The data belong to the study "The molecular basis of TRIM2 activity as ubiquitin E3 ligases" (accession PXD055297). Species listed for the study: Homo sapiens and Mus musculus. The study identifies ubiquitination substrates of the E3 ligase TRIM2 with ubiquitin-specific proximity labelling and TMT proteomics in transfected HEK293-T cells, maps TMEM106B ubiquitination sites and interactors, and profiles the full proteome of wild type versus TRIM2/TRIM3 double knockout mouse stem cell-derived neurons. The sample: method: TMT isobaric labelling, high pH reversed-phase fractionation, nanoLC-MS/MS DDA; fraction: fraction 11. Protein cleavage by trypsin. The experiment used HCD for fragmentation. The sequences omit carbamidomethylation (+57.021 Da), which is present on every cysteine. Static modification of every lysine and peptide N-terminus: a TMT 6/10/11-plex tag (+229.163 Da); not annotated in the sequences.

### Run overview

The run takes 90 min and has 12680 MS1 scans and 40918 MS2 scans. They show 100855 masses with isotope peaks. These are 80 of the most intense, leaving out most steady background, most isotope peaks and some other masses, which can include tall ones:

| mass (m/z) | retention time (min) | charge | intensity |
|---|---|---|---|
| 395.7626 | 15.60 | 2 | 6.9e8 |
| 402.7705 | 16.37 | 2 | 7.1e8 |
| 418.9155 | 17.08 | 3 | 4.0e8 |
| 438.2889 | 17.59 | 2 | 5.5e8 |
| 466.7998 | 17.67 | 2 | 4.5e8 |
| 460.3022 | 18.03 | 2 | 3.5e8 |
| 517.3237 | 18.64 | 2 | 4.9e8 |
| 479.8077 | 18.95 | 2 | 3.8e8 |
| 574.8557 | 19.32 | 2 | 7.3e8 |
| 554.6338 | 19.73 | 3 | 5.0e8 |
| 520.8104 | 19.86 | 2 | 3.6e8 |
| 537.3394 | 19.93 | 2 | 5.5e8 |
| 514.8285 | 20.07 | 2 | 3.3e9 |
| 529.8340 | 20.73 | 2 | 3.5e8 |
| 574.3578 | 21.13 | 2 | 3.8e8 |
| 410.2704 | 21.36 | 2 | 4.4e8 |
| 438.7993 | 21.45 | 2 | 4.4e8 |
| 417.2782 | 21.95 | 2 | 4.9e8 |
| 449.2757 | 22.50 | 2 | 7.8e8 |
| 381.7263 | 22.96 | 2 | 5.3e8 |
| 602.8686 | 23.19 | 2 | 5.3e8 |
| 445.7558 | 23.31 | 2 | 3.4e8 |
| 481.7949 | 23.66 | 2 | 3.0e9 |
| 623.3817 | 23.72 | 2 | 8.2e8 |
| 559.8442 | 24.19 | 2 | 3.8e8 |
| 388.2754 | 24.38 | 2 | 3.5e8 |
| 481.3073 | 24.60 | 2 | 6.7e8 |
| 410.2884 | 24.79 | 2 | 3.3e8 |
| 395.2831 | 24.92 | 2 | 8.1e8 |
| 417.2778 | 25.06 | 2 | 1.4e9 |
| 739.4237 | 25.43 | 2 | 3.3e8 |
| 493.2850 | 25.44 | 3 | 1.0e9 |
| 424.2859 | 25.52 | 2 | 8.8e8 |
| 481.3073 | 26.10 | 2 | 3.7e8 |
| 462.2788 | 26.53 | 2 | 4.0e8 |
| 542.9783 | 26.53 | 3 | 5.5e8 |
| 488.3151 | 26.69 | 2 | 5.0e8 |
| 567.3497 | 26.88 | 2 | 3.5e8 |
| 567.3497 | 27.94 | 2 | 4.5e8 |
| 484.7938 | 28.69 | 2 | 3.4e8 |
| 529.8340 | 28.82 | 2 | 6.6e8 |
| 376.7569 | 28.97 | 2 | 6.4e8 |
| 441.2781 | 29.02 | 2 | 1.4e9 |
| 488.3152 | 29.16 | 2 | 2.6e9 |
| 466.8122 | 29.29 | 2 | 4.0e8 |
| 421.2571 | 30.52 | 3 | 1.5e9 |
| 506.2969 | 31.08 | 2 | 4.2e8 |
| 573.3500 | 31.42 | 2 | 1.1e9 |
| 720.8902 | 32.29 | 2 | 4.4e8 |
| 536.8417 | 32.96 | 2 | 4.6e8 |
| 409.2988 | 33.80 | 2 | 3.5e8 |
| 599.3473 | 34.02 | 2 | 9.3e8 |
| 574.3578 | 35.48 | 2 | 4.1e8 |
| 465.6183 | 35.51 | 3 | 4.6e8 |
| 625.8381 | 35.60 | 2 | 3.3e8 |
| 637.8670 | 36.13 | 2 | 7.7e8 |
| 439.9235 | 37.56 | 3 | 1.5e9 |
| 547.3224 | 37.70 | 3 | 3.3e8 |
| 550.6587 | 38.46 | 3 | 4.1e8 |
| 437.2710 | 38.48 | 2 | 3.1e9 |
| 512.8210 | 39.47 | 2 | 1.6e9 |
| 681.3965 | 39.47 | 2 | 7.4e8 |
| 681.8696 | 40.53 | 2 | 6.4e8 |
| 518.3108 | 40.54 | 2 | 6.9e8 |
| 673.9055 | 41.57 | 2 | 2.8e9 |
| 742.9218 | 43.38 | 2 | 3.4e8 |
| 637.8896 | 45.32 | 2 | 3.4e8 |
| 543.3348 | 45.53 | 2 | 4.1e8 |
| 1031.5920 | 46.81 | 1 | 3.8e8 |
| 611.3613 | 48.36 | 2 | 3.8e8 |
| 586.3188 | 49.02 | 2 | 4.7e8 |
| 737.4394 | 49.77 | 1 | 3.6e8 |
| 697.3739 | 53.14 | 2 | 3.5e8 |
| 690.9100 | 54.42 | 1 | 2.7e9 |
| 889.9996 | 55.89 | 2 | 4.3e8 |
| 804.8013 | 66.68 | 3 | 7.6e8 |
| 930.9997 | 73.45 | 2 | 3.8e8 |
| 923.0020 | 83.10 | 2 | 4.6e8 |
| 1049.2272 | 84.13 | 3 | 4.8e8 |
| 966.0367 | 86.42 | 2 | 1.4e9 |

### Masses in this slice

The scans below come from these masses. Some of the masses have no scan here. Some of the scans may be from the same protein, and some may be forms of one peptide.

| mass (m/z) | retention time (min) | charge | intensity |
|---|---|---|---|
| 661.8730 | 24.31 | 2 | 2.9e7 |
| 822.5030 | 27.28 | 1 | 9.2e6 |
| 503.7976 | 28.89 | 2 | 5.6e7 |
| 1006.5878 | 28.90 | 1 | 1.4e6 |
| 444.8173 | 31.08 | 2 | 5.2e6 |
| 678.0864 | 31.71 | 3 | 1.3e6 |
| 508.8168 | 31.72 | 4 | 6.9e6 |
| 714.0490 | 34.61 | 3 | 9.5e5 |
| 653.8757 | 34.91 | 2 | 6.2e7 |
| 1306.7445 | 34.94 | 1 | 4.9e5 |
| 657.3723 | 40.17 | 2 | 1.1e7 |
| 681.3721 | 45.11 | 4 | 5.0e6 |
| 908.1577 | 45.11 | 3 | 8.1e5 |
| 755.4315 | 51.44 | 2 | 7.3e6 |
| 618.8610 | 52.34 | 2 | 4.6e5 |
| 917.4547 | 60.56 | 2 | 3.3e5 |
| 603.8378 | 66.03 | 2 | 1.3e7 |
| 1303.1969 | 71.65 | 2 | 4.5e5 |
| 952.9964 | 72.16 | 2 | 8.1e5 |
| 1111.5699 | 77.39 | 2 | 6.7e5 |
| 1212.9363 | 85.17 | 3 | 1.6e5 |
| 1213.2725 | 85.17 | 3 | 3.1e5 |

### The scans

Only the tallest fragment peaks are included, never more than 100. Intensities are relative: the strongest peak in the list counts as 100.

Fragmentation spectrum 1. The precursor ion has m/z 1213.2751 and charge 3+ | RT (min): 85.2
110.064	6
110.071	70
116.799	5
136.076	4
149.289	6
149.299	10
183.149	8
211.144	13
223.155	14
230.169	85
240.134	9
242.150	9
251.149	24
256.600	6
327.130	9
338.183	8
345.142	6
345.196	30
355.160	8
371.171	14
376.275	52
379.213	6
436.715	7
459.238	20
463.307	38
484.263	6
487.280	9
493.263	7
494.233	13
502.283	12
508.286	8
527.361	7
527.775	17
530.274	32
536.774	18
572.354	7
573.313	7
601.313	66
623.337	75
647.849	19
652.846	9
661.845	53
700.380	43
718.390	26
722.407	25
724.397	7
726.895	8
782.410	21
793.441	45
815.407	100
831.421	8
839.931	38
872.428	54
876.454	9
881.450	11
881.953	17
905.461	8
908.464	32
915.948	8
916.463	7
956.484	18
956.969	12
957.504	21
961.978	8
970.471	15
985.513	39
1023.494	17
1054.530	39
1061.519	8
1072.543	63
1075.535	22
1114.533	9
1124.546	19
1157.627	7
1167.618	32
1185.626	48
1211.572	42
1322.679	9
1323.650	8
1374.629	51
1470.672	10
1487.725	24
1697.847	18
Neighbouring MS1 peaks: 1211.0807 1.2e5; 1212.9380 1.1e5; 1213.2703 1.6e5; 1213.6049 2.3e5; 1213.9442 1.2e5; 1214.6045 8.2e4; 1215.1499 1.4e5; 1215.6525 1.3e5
Fragment assignments:
815.407  b6
230.169  cleaved tag
623.337  y3
110.071  imm H
601.313  b4
1072.543  b9
872.428  b7
661.845  b11 2+
376.275  y1
1374.629  y10
1185.626  b10
793.441  y5
700.380  b5
1211.572  y9
1054.530  b9-H2O
985.513  b8
463.307  y2
839.931  b14 2+
1167.618  b10-H2O
908.464  y6
530.274  b3
345.196  b1
718.390  b12 2+
722.407  y4
251.149  internal LH
1487.725  y11
1075.535  b18 2+
782.410  b13 2+
459.238  b2
1124.546  y8
1697.847  y13
881.953  b15-H2O 2+ 13C
1023.494  y7
970.471  b16 2+
223.155  y2-H2O 2+
371.171  internal CPL
494.233  internal HLQD
211.144  internal PL
502.283  a3
881.450  b15-H2O 2+
652.846  b11-H2O 2+
1322.679  b11
242.150  internal LQ
831.421  b14-NH3 2+
338.183  internal SLH
183.149  internal PL-CO
1157.627  a10
573.313  a4
136.076  imm Y
Peptide call: DNAAVDGISLHLQDTCPLLYSTDDAVCSK as its M+1 isotope
Probability: 0.99

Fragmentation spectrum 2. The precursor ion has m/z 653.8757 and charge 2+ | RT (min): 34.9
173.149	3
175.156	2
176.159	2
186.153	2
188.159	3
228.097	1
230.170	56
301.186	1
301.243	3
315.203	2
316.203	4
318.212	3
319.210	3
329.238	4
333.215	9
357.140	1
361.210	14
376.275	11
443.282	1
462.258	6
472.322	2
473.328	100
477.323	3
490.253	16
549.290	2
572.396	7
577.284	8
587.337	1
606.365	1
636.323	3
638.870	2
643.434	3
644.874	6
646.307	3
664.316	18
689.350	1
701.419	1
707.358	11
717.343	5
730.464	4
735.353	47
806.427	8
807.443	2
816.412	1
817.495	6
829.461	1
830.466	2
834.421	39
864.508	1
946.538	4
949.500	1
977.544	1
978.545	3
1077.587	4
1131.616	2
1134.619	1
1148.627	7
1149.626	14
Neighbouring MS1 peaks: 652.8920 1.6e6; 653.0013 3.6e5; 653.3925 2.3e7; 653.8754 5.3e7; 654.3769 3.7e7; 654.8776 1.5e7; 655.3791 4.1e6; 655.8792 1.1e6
Fragment assignments:
473.328  y2
230.170  cleaved tag
735.353  b5
834.421  b6
664.316  b4
490.253  b2
361.210  b1
376.275  y1
707.358  a5
333.215  a1
577.284  b3
806.427  a6
572.396  y3
817.495  y6
644.874  parent-H2O 2+
462.258  a2
717.343  b5-H2O
946.538  y7
730.464  y5
636.323  a4
643.434  y4
646.307  b4-H2O
549.290  a3
816.412  b6-H2O
Peptide call: MESSAVPK
Probability: 0.99
Probably mixed in: VNGSLETK, charge 2, m/z 653.39; its peaks: b2 443.282, y2 477.323, b4 587.337, y3 606.365, b6 829.461, y7 977.544

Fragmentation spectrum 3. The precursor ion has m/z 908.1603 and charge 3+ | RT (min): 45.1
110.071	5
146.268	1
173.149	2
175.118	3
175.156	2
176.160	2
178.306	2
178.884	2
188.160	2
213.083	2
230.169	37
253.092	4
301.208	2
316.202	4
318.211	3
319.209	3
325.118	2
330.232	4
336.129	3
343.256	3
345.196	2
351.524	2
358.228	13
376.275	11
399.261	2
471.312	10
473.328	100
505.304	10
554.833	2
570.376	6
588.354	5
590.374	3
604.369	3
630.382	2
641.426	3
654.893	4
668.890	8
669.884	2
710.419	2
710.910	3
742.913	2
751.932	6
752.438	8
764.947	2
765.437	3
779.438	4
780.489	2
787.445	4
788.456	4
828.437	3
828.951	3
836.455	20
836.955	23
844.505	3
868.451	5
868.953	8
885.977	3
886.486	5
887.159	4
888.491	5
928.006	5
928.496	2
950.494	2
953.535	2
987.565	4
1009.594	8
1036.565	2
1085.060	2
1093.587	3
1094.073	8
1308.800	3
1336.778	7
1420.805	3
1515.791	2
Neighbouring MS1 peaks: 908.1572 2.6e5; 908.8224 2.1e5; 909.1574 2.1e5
Fragment assignments:
473.328  y2
230.169  cleaved tag
358.228  b1
376.275  y1
505.304  b7 2+
471.312  b2
868.953  b13 2+ 13C
668.890  b10 2+
1009.594  b7
1336.778  b10
570.376  b3
868.451  b13 2+
110.071  imm H
888.491  y6
588.354  y3
330.232  a1
987.565  y7
787.445  y5
253.092  internal HD
604.369  b9 2+
641.426  b4
780.489  b5-NH3
554.833  b8 2+
399.261  b5 2+
Peptide call: QLVARPDVVEM(ox)HDVTAQDPK
Probability: 0.99

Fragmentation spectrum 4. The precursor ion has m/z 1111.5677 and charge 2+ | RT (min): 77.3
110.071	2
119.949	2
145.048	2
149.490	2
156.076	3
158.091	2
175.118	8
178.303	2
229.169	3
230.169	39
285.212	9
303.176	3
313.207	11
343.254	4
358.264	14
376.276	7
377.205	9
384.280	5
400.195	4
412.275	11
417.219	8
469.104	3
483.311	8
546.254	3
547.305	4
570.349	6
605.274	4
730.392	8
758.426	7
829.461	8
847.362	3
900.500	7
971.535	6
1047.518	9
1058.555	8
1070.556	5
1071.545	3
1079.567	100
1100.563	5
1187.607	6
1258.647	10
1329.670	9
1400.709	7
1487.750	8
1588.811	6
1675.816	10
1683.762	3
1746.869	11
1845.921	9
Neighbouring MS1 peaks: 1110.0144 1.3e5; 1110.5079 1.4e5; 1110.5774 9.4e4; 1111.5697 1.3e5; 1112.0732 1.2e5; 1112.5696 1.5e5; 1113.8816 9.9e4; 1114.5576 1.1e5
Fragment assignments:
1079.567  parent-CH4SO 2+
230.169  cleaved tag
1746.869  y18
412.275  b2-CH4SO
1258.647  y12
1675.816  y17
377.205  b1
1845.921  y19
1329.670  y13
417.219  y4
175.118  y1
483.311  b3-CH4SO
829.461  b7-CH4SO
730.392  y7
1487.750  y15
1400.709  y14
900.500  b8-CH4SO
758.426  b6-CH4SO
971.535  b9-CH4SO
1588.811  y16
1187.607  y11
1100.563  y10
547.305  b3
400.195  y4-NH3
303.176  y3
546.254  y5
158.091  y1-NH3
Peptide call: M(ox)VASTSAAASLQEALENAGR
Probability: 0.99

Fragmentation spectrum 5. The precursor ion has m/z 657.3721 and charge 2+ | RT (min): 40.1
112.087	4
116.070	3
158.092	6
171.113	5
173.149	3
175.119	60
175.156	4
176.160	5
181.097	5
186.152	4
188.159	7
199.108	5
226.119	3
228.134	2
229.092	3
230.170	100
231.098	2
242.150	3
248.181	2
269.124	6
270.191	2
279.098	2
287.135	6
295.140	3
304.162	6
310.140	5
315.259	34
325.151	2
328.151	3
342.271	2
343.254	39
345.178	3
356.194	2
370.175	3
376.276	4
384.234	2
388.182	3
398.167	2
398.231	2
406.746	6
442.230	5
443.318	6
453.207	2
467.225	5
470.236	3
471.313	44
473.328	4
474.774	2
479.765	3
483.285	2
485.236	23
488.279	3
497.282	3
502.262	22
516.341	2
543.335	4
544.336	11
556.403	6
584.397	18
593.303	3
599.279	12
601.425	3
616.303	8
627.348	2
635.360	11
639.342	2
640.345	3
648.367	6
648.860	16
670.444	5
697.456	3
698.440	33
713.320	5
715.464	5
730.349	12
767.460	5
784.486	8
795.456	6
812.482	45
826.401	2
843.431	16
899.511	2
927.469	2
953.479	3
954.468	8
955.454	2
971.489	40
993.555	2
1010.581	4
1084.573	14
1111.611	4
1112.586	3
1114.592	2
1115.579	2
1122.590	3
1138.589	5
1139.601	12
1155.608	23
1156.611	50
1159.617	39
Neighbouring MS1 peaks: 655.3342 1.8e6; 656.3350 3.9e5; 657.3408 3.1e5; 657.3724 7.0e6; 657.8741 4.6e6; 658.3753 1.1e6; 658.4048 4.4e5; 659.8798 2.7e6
Fragment assignments:
230.170  cleaved tag
175.119  y1
812.482  b5
471.313  b2
971.489  y8
343.254  b1
315.259  a1
698.440  b4
485.236  y4-NH3
502.262  y4
584.397  b3
648.860  parent-NH3 2+
843.431  y7
599.279  y5-NH3
730.349  y6
784.486  a5
616.303  y5
954.468  y8-NH3
158.092  y1-NH3
648.367  parent-H2O 2+
556.403  a3
795.456  b5-NH3
304.162  y2
287.135  y2-NH3
443.318  a2
171.113  internal PT-CO
199.108  internal PT
181.097  internal PT-H2O
310.140  internal PTE-H2O
713.320  y6-NH3
670.444  a4
1010.581  b7
112.087  imm R-NH3
953.479  y8-H2O
328.151  internal PTE
388.182  y3-NH3
242.150  internal QL
229.092  internal NN
470.236  internal QLNN
1122.590  b8-NH3
826.401  y7-NH3
231.098  internal TE
356.194  internal QLN
993.555  b7-NH3
228.134  internal LN
Peptide call: IQLNNPTER
Probability: 0.99

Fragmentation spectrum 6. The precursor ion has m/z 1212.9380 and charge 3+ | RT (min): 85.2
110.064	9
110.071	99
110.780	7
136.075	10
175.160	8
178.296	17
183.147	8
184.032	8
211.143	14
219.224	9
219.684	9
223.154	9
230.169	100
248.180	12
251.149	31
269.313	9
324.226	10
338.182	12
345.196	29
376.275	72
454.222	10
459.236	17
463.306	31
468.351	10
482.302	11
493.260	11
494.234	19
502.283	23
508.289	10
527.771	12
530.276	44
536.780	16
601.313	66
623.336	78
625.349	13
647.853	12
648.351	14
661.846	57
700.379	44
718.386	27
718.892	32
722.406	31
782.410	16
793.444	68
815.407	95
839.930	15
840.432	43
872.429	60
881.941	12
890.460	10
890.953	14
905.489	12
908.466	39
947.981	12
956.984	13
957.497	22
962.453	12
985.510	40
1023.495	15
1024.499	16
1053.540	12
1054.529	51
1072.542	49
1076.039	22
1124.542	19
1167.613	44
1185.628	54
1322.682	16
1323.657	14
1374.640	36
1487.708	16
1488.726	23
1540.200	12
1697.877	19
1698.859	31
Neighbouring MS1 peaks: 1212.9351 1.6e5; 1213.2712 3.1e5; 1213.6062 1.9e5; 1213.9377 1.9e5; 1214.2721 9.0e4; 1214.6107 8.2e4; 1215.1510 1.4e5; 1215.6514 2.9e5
Fragment assignments:
230.169  cleaved tag
110.071  imm H
815.407  b6
623.336  y3
376.275  y1
793.444  y5
601.313  b4
872.429  b7
661.846  b11 2+
1185.628  b10
1054.529  b9-H2O
1072.542  b9
700.379  b5
530.276  b3
1167.613  b10-H2O
840.432  y13-H2O 2+
985.510  b8
908.466  y6
1374.640  y10
718.892  b12 2+ 13C
251.149  internal LH
463.306  y2
722.406  y4
345.196  b1
718.386  b12 2+
502.283  a3
494.234  internal HLQD
1124.542  y8
459.236  b2
1024.499  y7 13C
1487.708  y11
782.410  b13 2+
1322.682  b11
1023.495  y7
839.930  b14 2+
211.143  internal PL
890.953  b15 2+ 13C
338.182  internal SLH
881.941  b15-NH3 2+
890.460  b15 2+
136.075  imm Y
324.226  internal PLL
223.154  y2-H2O 2+
183.147  internal PL-CO
Peptide call: DNAAVDGISLHLQDTCPLLYSTDDAVCSK
Probability: 0.99

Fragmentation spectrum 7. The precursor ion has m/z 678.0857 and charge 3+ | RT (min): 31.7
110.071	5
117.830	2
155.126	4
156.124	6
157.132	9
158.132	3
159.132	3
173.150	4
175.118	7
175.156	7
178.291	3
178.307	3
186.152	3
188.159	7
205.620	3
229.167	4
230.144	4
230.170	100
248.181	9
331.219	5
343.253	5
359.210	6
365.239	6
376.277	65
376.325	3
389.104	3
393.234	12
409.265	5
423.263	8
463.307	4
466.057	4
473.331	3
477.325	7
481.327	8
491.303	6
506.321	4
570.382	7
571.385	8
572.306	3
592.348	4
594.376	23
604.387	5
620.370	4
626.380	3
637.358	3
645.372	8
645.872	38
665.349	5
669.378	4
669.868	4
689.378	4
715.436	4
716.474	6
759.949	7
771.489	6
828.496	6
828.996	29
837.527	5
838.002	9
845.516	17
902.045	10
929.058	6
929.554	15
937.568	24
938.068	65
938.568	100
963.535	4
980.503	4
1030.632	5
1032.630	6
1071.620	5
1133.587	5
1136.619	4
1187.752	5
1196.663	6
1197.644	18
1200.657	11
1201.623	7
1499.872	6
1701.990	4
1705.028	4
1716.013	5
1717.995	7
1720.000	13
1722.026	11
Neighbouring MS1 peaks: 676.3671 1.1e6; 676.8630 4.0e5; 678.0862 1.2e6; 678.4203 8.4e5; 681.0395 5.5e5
Fragment assignments:
230.170  cleaved tag
376.277  y1
828.996  b8 2+
594.376  y6 2+
845.516  b3
481.327  y4 2+
423.263  b3 2+
491.303  y2
716.474  b2
828.496  b3-NH3
771.489  b7 2+
359.210  b1
1187.752  y6
331.219  a1
1071.620  b5
837.527  y8 2+
604.387  y3
Peptide call: EKEPEKLDK
Probability: 0.99

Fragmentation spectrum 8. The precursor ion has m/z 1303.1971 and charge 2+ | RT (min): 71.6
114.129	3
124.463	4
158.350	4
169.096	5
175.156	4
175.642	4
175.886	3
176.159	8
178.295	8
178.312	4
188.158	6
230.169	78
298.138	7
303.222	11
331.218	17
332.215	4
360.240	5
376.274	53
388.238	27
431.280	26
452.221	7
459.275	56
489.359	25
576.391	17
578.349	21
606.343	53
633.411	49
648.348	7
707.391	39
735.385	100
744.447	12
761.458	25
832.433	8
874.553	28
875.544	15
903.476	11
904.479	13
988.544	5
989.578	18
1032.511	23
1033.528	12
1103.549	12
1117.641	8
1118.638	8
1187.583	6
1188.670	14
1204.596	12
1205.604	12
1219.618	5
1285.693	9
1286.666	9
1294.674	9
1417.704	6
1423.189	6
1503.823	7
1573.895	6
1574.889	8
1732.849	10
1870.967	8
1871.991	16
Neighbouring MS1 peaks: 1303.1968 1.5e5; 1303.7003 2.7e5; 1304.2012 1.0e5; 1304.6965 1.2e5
Fragment assignments:
735.385  b5
230.169  cleaved tag
459.275  b3
376.274  y1
606.343  b4
633.411  y4
707.391  a5
874.553  y6
388.238  b2
431.280  a3
489.359  y2
761.458  y5
1032.511  b8
578.349  a4
989.578  y7
576.391  y3
331.218  b1
1188.670  y9
1205.604  b10 13C
1103.549  b9
1204.596  b10
744.447  y5-NH3
303.222  a1
903.476  b7
1285.693  y10-NH3
1294.674  parent-NH3 2+
832.433  b6
1118.638  y8 13C
1117.641  y8
1574.889  y13 13C
298.138  internal EPA
1573.895  y13
1417.704  b12
360.240  a2
169.096  internal PA
Peptide call: TGAFEPAEATVNAQDLQGSLK
Probability: 0.99

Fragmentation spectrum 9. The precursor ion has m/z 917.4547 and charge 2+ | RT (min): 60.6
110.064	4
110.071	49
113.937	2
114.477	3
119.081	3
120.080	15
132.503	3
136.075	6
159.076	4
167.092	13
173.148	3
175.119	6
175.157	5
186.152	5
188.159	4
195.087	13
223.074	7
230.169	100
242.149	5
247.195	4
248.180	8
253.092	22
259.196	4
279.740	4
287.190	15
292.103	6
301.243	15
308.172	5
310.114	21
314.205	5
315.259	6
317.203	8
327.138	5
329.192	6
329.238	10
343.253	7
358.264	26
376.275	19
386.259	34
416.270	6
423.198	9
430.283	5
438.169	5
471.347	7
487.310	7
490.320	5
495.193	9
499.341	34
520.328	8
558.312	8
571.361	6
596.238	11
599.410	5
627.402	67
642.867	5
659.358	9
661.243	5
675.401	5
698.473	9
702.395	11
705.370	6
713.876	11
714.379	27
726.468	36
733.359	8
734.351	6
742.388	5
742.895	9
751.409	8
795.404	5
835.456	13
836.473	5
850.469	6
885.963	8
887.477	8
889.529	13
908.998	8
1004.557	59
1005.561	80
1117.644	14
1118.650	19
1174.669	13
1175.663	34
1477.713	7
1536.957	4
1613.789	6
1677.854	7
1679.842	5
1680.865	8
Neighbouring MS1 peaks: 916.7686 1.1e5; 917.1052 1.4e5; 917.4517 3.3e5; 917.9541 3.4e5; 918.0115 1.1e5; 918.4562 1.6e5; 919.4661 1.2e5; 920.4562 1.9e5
Fragment assignments:
230.169  cleaved tag
627.402  b4
1004.557  b7
110.071  imm H
726.468  b5
499.341  b3
386.259  b2
358.264  a2
310.114  internal GHD
1118.650  b8 13C
287.190  b1
1117.644  b8
889.529  b6
1174.669  b9
596.238  y6-CH4SO
713.876  b11 2+
698.473  a5
742.895  b12 2+ 13C
423.198  internal DLGH
471.347  a3
223.074  y2
136.075  imm Y
705.370  b11-NH3 2+
742.388  b12 2+
438.169  internal HDGQ
599.410  a4
308.172  internal LGH
159.076  y2-CH4SO
259.196  a1
Peptide call: GVIQVYDLGHDGQGM(ox)
Probability: 0.99

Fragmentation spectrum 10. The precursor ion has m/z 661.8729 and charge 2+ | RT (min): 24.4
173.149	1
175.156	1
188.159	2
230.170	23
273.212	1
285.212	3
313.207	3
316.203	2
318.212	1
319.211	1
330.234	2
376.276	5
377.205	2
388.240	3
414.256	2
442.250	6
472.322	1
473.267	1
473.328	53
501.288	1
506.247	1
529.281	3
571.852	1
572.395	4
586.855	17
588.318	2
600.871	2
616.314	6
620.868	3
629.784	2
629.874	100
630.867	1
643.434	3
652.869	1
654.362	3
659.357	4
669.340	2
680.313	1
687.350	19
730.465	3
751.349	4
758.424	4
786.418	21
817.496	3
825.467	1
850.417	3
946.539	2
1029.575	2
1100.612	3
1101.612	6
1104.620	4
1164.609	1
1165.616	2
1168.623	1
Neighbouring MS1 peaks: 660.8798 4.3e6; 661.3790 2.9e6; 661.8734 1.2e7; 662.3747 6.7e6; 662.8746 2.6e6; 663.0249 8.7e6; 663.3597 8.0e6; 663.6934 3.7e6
Relative to scan 2, the neutral mass is about 15.99 Da heavier. Recurring here: that scan's y1, y2, y3, y4, y5, y6 and y7. Shifted by that mass: that scan's b1 to 377.205, b2 to 506.247, b4 to 680.313, b5 to 751.349, b6 to 850.417.
Fragment assignments:
629.874  parent-CH4SO 2+
473.328  y2
230.170  cleaved tag
786.418  b6-CH4SO
687.350  b5-CH4SO
616.314  b4-CH4SO
442.250  b2-CH4SO
376.276  y1
572.395  y3
751.349  b5
850.417  b6
817.496  y6
643.434  y4
529.281  b3-CH4SO
730.465  y5
377.205  b1
946.539  y7
680.313  b4
652.869  parent-H2O 2+
506.247  b2
Peptide call: M(ox)ESSAVPK
Probability: 0.99

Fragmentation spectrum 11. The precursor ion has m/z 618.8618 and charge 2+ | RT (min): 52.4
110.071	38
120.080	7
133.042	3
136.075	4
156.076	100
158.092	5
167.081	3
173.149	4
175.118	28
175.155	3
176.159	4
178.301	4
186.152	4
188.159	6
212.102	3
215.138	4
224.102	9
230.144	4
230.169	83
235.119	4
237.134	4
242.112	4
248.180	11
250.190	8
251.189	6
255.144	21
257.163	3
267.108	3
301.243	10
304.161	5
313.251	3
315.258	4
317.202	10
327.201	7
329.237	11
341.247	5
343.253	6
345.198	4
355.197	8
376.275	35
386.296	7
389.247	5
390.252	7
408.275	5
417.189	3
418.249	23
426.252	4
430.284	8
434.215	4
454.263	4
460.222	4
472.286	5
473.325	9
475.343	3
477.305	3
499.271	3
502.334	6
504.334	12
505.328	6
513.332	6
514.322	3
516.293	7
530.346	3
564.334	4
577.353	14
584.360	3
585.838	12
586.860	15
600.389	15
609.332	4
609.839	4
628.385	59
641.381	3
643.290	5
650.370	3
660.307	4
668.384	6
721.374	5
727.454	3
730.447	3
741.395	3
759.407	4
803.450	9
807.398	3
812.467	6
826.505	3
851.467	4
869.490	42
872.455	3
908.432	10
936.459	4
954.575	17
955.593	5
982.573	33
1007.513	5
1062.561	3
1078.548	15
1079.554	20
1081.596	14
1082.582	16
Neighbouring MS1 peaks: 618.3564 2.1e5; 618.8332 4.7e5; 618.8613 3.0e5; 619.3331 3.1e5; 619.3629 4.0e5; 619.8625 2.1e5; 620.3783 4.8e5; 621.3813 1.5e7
Fragment assignments:
156.076  y1
230.169  cleaved tag
628.385  b4
869.490  b7
110.071  imm H
982.573  b8
418.249  b2
255.144  y2
954.575  a8
600.389  a4
317.202  b1
224.102  internal PSG-H2O
355.197  internal LPSG
390.252  a2
812.467  b6
237.134  y2-H2O
242.112  internal PSG
454.263  internal PSGLV
609.332  y6
Peptide call: STPLPSGLVH
Probability: 0.99

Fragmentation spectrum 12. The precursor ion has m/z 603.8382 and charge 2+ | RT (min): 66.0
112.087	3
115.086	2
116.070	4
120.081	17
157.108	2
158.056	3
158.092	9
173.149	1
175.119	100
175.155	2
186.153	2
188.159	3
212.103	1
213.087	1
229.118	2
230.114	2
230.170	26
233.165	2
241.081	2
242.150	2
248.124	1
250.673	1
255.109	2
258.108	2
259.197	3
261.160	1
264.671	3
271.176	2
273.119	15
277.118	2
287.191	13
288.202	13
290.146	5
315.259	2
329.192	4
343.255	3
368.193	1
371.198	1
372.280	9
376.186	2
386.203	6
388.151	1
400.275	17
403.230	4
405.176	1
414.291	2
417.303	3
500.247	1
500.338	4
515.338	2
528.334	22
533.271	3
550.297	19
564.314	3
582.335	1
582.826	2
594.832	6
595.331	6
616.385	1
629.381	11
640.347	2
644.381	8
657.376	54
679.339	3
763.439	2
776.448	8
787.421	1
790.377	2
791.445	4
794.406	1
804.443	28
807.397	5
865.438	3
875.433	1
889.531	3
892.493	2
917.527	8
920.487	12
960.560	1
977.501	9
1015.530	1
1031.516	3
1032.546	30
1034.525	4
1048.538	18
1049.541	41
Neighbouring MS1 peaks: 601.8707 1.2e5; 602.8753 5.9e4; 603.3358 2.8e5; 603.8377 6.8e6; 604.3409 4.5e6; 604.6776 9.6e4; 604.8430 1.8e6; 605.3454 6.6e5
Fragment assignments:
175.119  y1
657.376  b4
1032.546  b7
804.443  b5
230.170  cleaved tag
528.334  b3
550.297  y4
120.081  imm F
400.275  b2
273.119  y2-NH3
287.191  b1
920.487  y7
629.381  a4
158.092  y1-NH3
372.280  a2
776.448  a5
917.527  b6
595.331  parent-H2O 2+ 13C
386.203  y3-NH3
594.832  parent-H2O 2+
807.397  y6
290.146  y2
500.338  a3
403.230  y3
679.339  y5
112.087  imm R-NH3
259.197  a1
533.271  y4-NH3
889.531  a6
277.118  internal EF
258.108  internal QE
233.165  internal FL-CO
230.114  internal QE-CO
229.118  internal LD
376.186  internal FLD
157.108  y1-H2O
790.377  y6-NH3
640.347  b4-NH3
242.150  internal LQ
405.176  internal QEF
787.421  b5-NH3
1015.530  b7-NH3
261.160  internal FL
Peptide call: GLQEFLDR
Probability: 0.99
Probably mixed in: LATEFELR, charge 2, m/z 604.35; its peaks: y2 288.202, b2 414.291, b3 515.338, y4 564.314, b4 644.381, b5 791.445, y6 794.406, y7 865.438

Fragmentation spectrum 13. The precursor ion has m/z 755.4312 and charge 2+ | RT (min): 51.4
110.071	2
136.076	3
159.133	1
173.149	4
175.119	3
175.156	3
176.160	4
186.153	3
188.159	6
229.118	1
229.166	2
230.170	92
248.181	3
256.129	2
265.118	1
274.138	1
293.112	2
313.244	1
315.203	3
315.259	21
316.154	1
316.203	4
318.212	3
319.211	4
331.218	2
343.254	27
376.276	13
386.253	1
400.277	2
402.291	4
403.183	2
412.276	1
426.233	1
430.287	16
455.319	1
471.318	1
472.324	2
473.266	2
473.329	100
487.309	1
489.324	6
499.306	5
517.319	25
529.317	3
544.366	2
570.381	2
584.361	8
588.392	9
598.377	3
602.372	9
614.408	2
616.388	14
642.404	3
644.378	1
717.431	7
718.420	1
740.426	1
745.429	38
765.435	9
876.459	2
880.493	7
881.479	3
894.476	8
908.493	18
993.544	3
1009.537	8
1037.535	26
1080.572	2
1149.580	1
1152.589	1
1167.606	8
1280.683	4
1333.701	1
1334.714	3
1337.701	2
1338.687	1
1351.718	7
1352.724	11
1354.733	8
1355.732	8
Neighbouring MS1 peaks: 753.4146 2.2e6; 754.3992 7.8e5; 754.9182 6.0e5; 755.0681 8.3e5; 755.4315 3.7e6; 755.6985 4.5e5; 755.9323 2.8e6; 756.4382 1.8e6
Fragment assignments:
473.329  y2
230.170  cleaved tag
745.429  b5
343.254  b1
1037.535  b7
517.319  b3
315.259  a1
908.493  b6
430.287  b2
616.388  b4
376.276  y1
765.435  y4
588.392  a4
602.372  y3
894.476  y5
1009.537  a7
584.361  y3-H2O
1167.606  y8
717.431  a5
880.493  a6
489.324  a3
499.306  b3-H2O
402.291  a2
598.377  b4-H2O
993.544  y6
136.076  imm Y
403.183  internal SSVE
1080.572  y7
256.129  internal SSV-H2O
293.112  internal EY
876.459  y5-H2O
265.118  internal EY-CO
229.118  internal VE
412.276  b2-H2O
455.319  y2-H2O
274.138  internal SSV
Peptide call: LSSVEYEPK
Probability: 0.99

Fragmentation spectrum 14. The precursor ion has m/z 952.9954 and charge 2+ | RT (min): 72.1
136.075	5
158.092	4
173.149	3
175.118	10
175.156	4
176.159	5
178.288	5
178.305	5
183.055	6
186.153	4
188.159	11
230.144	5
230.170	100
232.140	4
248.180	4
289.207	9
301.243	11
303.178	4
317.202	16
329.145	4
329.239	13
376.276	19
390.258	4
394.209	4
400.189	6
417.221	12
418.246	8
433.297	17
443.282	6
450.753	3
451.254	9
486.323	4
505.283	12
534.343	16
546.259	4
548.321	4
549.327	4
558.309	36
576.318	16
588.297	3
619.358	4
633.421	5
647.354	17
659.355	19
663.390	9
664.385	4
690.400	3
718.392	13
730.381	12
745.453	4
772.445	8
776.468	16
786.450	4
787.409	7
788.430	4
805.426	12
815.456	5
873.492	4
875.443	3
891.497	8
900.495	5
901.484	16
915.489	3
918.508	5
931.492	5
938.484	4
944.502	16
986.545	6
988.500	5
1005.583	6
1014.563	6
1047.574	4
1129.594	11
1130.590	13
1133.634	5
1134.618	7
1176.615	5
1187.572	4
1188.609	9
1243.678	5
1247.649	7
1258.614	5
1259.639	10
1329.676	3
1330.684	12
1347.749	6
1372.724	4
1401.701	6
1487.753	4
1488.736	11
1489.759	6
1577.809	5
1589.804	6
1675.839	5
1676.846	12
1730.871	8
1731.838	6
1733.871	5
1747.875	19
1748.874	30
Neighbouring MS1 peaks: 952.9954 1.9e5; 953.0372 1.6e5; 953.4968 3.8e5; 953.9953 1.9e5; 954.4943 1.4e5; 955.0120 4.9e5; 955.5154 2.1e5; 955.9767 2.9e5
Relative to scan 4, the neutral mass is about 317.14 Da lighter. Recurring here: scan 4's y1, y3, y4, y5, y7, y13 and y15.
Fragment assignments:
230.170  cleaved tag
558.309  b4-H2O
659.355  y6
647.354  b5
576.318  b4
317.202  b1
718.392  b6
805.426  b7
505.283  b3
730.381  y7
417.221  y4
175.118  y1
289.207  a1
418.246  b2
1730.871  b16
787.409  b7-H2O
400.189  y4-NH3
900.495  b8-H2O
918.508  b8
1487.753  y15
232.140  y2
158.092  y1-NH3
390.258  a2
303.178  y3
546.259  y5
619.358  a5
329.145  internal QEA
548.321  a4
690.400  a6
1329.676  y13
Peptide call: STSAAASLQEALENAGR
Probability: 0.99

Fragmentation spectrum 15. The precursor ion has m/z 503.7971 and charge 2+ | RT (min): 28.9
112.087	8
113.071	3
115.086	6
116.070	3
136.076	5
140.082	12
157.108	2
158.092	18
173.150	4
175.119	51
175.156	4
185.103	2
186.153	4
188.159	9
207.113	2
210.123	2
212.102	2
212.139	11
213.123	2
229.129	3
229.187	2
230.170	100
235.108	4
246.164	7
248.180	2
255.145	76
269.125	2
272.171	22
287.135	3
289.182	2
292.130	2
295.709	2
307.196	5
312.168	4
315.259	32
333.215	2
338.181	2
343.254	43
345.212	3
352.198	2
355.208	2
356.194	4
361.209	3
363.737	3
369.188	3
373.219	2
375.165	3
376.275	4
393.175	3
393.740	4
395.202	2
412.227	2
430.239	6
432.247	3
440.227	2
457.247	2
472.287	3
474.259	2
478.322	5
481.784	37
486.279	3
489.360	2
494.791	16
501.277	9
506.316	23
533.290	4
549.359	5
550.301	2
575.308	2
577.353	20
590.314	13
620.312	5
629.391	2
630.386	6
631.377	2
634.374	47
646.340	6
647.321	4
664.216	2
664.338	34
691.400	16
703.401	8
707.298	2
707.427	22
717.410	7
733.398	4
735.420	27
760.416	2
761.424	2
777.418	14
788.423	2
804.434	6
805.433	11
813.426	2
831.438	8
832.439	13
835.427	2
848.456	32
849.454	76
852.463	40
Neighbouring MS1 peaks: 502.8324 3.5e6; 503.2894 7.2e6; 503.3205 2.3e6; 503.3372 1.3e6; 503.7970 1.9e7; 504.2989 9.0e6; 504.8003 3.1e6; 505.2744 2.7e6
Fragment assignments:
230.170  cleaved tag
255.145  y2-NH3
175.119  y1
634.374  b4
343.254  b1
664.338  y6
315.259  a1
735.420  b5
506.316  b2
707.427  a5
272.171  y2
577.353  b3
158.092  y1-NH3
494.791  parent-H2O 2+
501.277  y5
112.087  imm R-NH3
717.410  b5-H2O
430.239  y4
478.322  a2
549.359  a3
136.076  imm Y
356.194  y3-NH3
235.108  internal YA
393.175  internal YAGT
292.130  internal YAG
373.219  y3
157.108  y1-H2O
207.113  y4-NH3 2+
355.208  y3-H2O
412.227  y4-H2O
Peptide call: IYAGTPR
Probability: 0.99

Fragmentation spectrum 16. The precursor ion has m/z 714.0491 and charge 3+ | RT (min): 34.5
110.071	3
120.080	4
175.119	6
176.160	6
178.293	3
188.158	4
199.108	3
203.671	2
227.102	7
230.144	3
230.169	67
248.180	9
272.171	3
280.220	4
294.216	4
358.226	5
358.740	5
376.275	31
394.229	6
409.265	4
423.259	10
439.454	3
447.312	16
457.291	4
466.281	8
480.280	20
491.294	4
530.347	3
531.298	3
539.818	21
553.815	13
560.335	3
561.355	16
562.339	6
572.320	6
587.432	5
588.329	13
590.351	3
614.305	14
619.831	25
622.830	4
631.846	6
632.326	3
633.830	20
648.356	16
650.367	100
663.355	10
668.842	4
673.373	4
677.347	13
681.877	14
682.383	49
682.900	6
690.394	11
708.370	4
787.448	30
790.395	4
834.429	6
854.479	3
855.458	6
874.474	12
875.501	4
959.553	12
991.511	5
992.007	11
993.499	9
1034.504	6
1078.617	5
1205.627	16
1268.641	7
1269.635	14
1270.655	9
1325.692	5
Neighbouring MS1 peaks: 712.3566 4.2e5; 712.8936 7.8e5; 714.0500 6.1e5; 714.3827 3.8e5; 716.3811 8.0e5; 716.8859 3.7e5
Fragment assignments:
230.169  cleaved tag
376.275  y1
787.448  y5
633.830  b6 2+
480.280  b4 2+
561.355  y3
447.312  y2
677.347  b7 2+
553.815  b5 2+
959.553  b4
874.474  y6
690.394  y4
423.259  b3 2+
1034.504  y7
394.229  y5 2+
358.740  b2 2+
587.432  b1
673.373  y4-NH3
120.080  imm F
790.395  b9 2+
708.370  parent-NH3 3+
294.216  b1 2+
Peptide call: KEENFCSPENAK
Probability: 0.99

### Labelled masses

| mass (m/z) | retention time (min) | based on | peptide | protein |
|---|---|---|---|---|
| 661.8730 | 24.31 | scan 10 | M(ox)ESSAVPK | Sf3b2 |
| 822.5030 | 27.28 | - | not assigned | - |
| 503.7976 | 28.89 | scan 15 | IYAGTPR | Nup155 |
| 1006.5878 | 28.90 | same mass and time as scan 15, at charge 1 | IYAGTPR | Nup155 |
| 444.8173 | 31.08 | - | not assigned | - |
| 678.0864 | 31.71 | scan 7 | EKEPEKLDK | Sf3b2 |
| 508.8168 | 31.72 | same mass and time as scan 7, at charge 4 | EKEPEKLDK | Sf3b2 |
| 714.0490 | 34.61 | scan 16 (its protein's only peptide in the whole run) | KEENFCSPENAK | Smc6 (rests on one peptide) |
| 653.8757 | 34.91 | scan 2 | MESSAVPK | Sf3b2 |
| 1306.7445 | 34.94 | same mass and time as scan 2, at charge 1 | MESSAVPK | Sf3b2 |
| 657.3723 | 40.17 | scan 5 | IQLNNPTER | Kiaa2013 |
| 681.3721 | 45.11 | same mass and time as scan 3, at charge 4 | QLVARPDVVEM(ox)HDVTAQDPK | Sf3b2 |
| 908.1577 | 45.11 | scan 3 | QLVARPDVVEM(ox)HDVTAQDPK | Sf3b2 |
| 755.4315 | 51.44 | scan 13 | LSSVEYEPK | Pcca |
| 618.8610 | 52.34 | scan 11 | STPLPSGLVH | Kiaa2013 |
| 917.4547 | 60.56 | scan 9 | GVIQVYDLGHDGQGM(ox) | Nup155 |
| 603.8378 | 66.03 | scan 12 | GLQEFLDR | Nup155 |
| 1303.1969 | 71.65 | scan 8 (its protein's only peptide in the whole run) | TGAFEPAEATVNAQDLQGSLK | Nle1 (rests on one peptide) |
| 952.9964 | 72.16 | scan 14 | STSAAASLQEALENAGR | Nup155 |
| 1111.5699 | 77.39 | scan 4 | M(ox)VASTSAAASLQEALENAGR | Nup155 |
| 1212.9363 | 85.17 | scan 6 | DNAAVDGISLHLQDTCPLLYSTDDAVCSK | Nup155 |
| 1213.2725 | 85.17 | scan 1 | DNAAVDGISLHLQDTCPLLYSTDDAVCSK as its M+1 isotope | Nup155 |

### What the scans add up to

- Scans 1, 4, 6, 9, 12, 14 and 15: 6 peptides of Nuclear pore complex protein Nup155 (Nup155, Q99P88). These scans cover residues 9-28, 298-312, 716-723, 848-876 and 1254-1260 of its 1391 residues.
- Scans 2, 3, 7 and 10: 3 peptides of Splicing factor 3B subunit 2 (Sf3b2, Q3UJB0). These scans cover residues 387-403 and 450-469 of its 878 residues.
- Scans 5 and 11: 2 peptides of Uncharacterized protein KIAA2013 (Kiaa2013, Q91X21). These scans cover residues 206-214 and 251-260 of its 634 residues.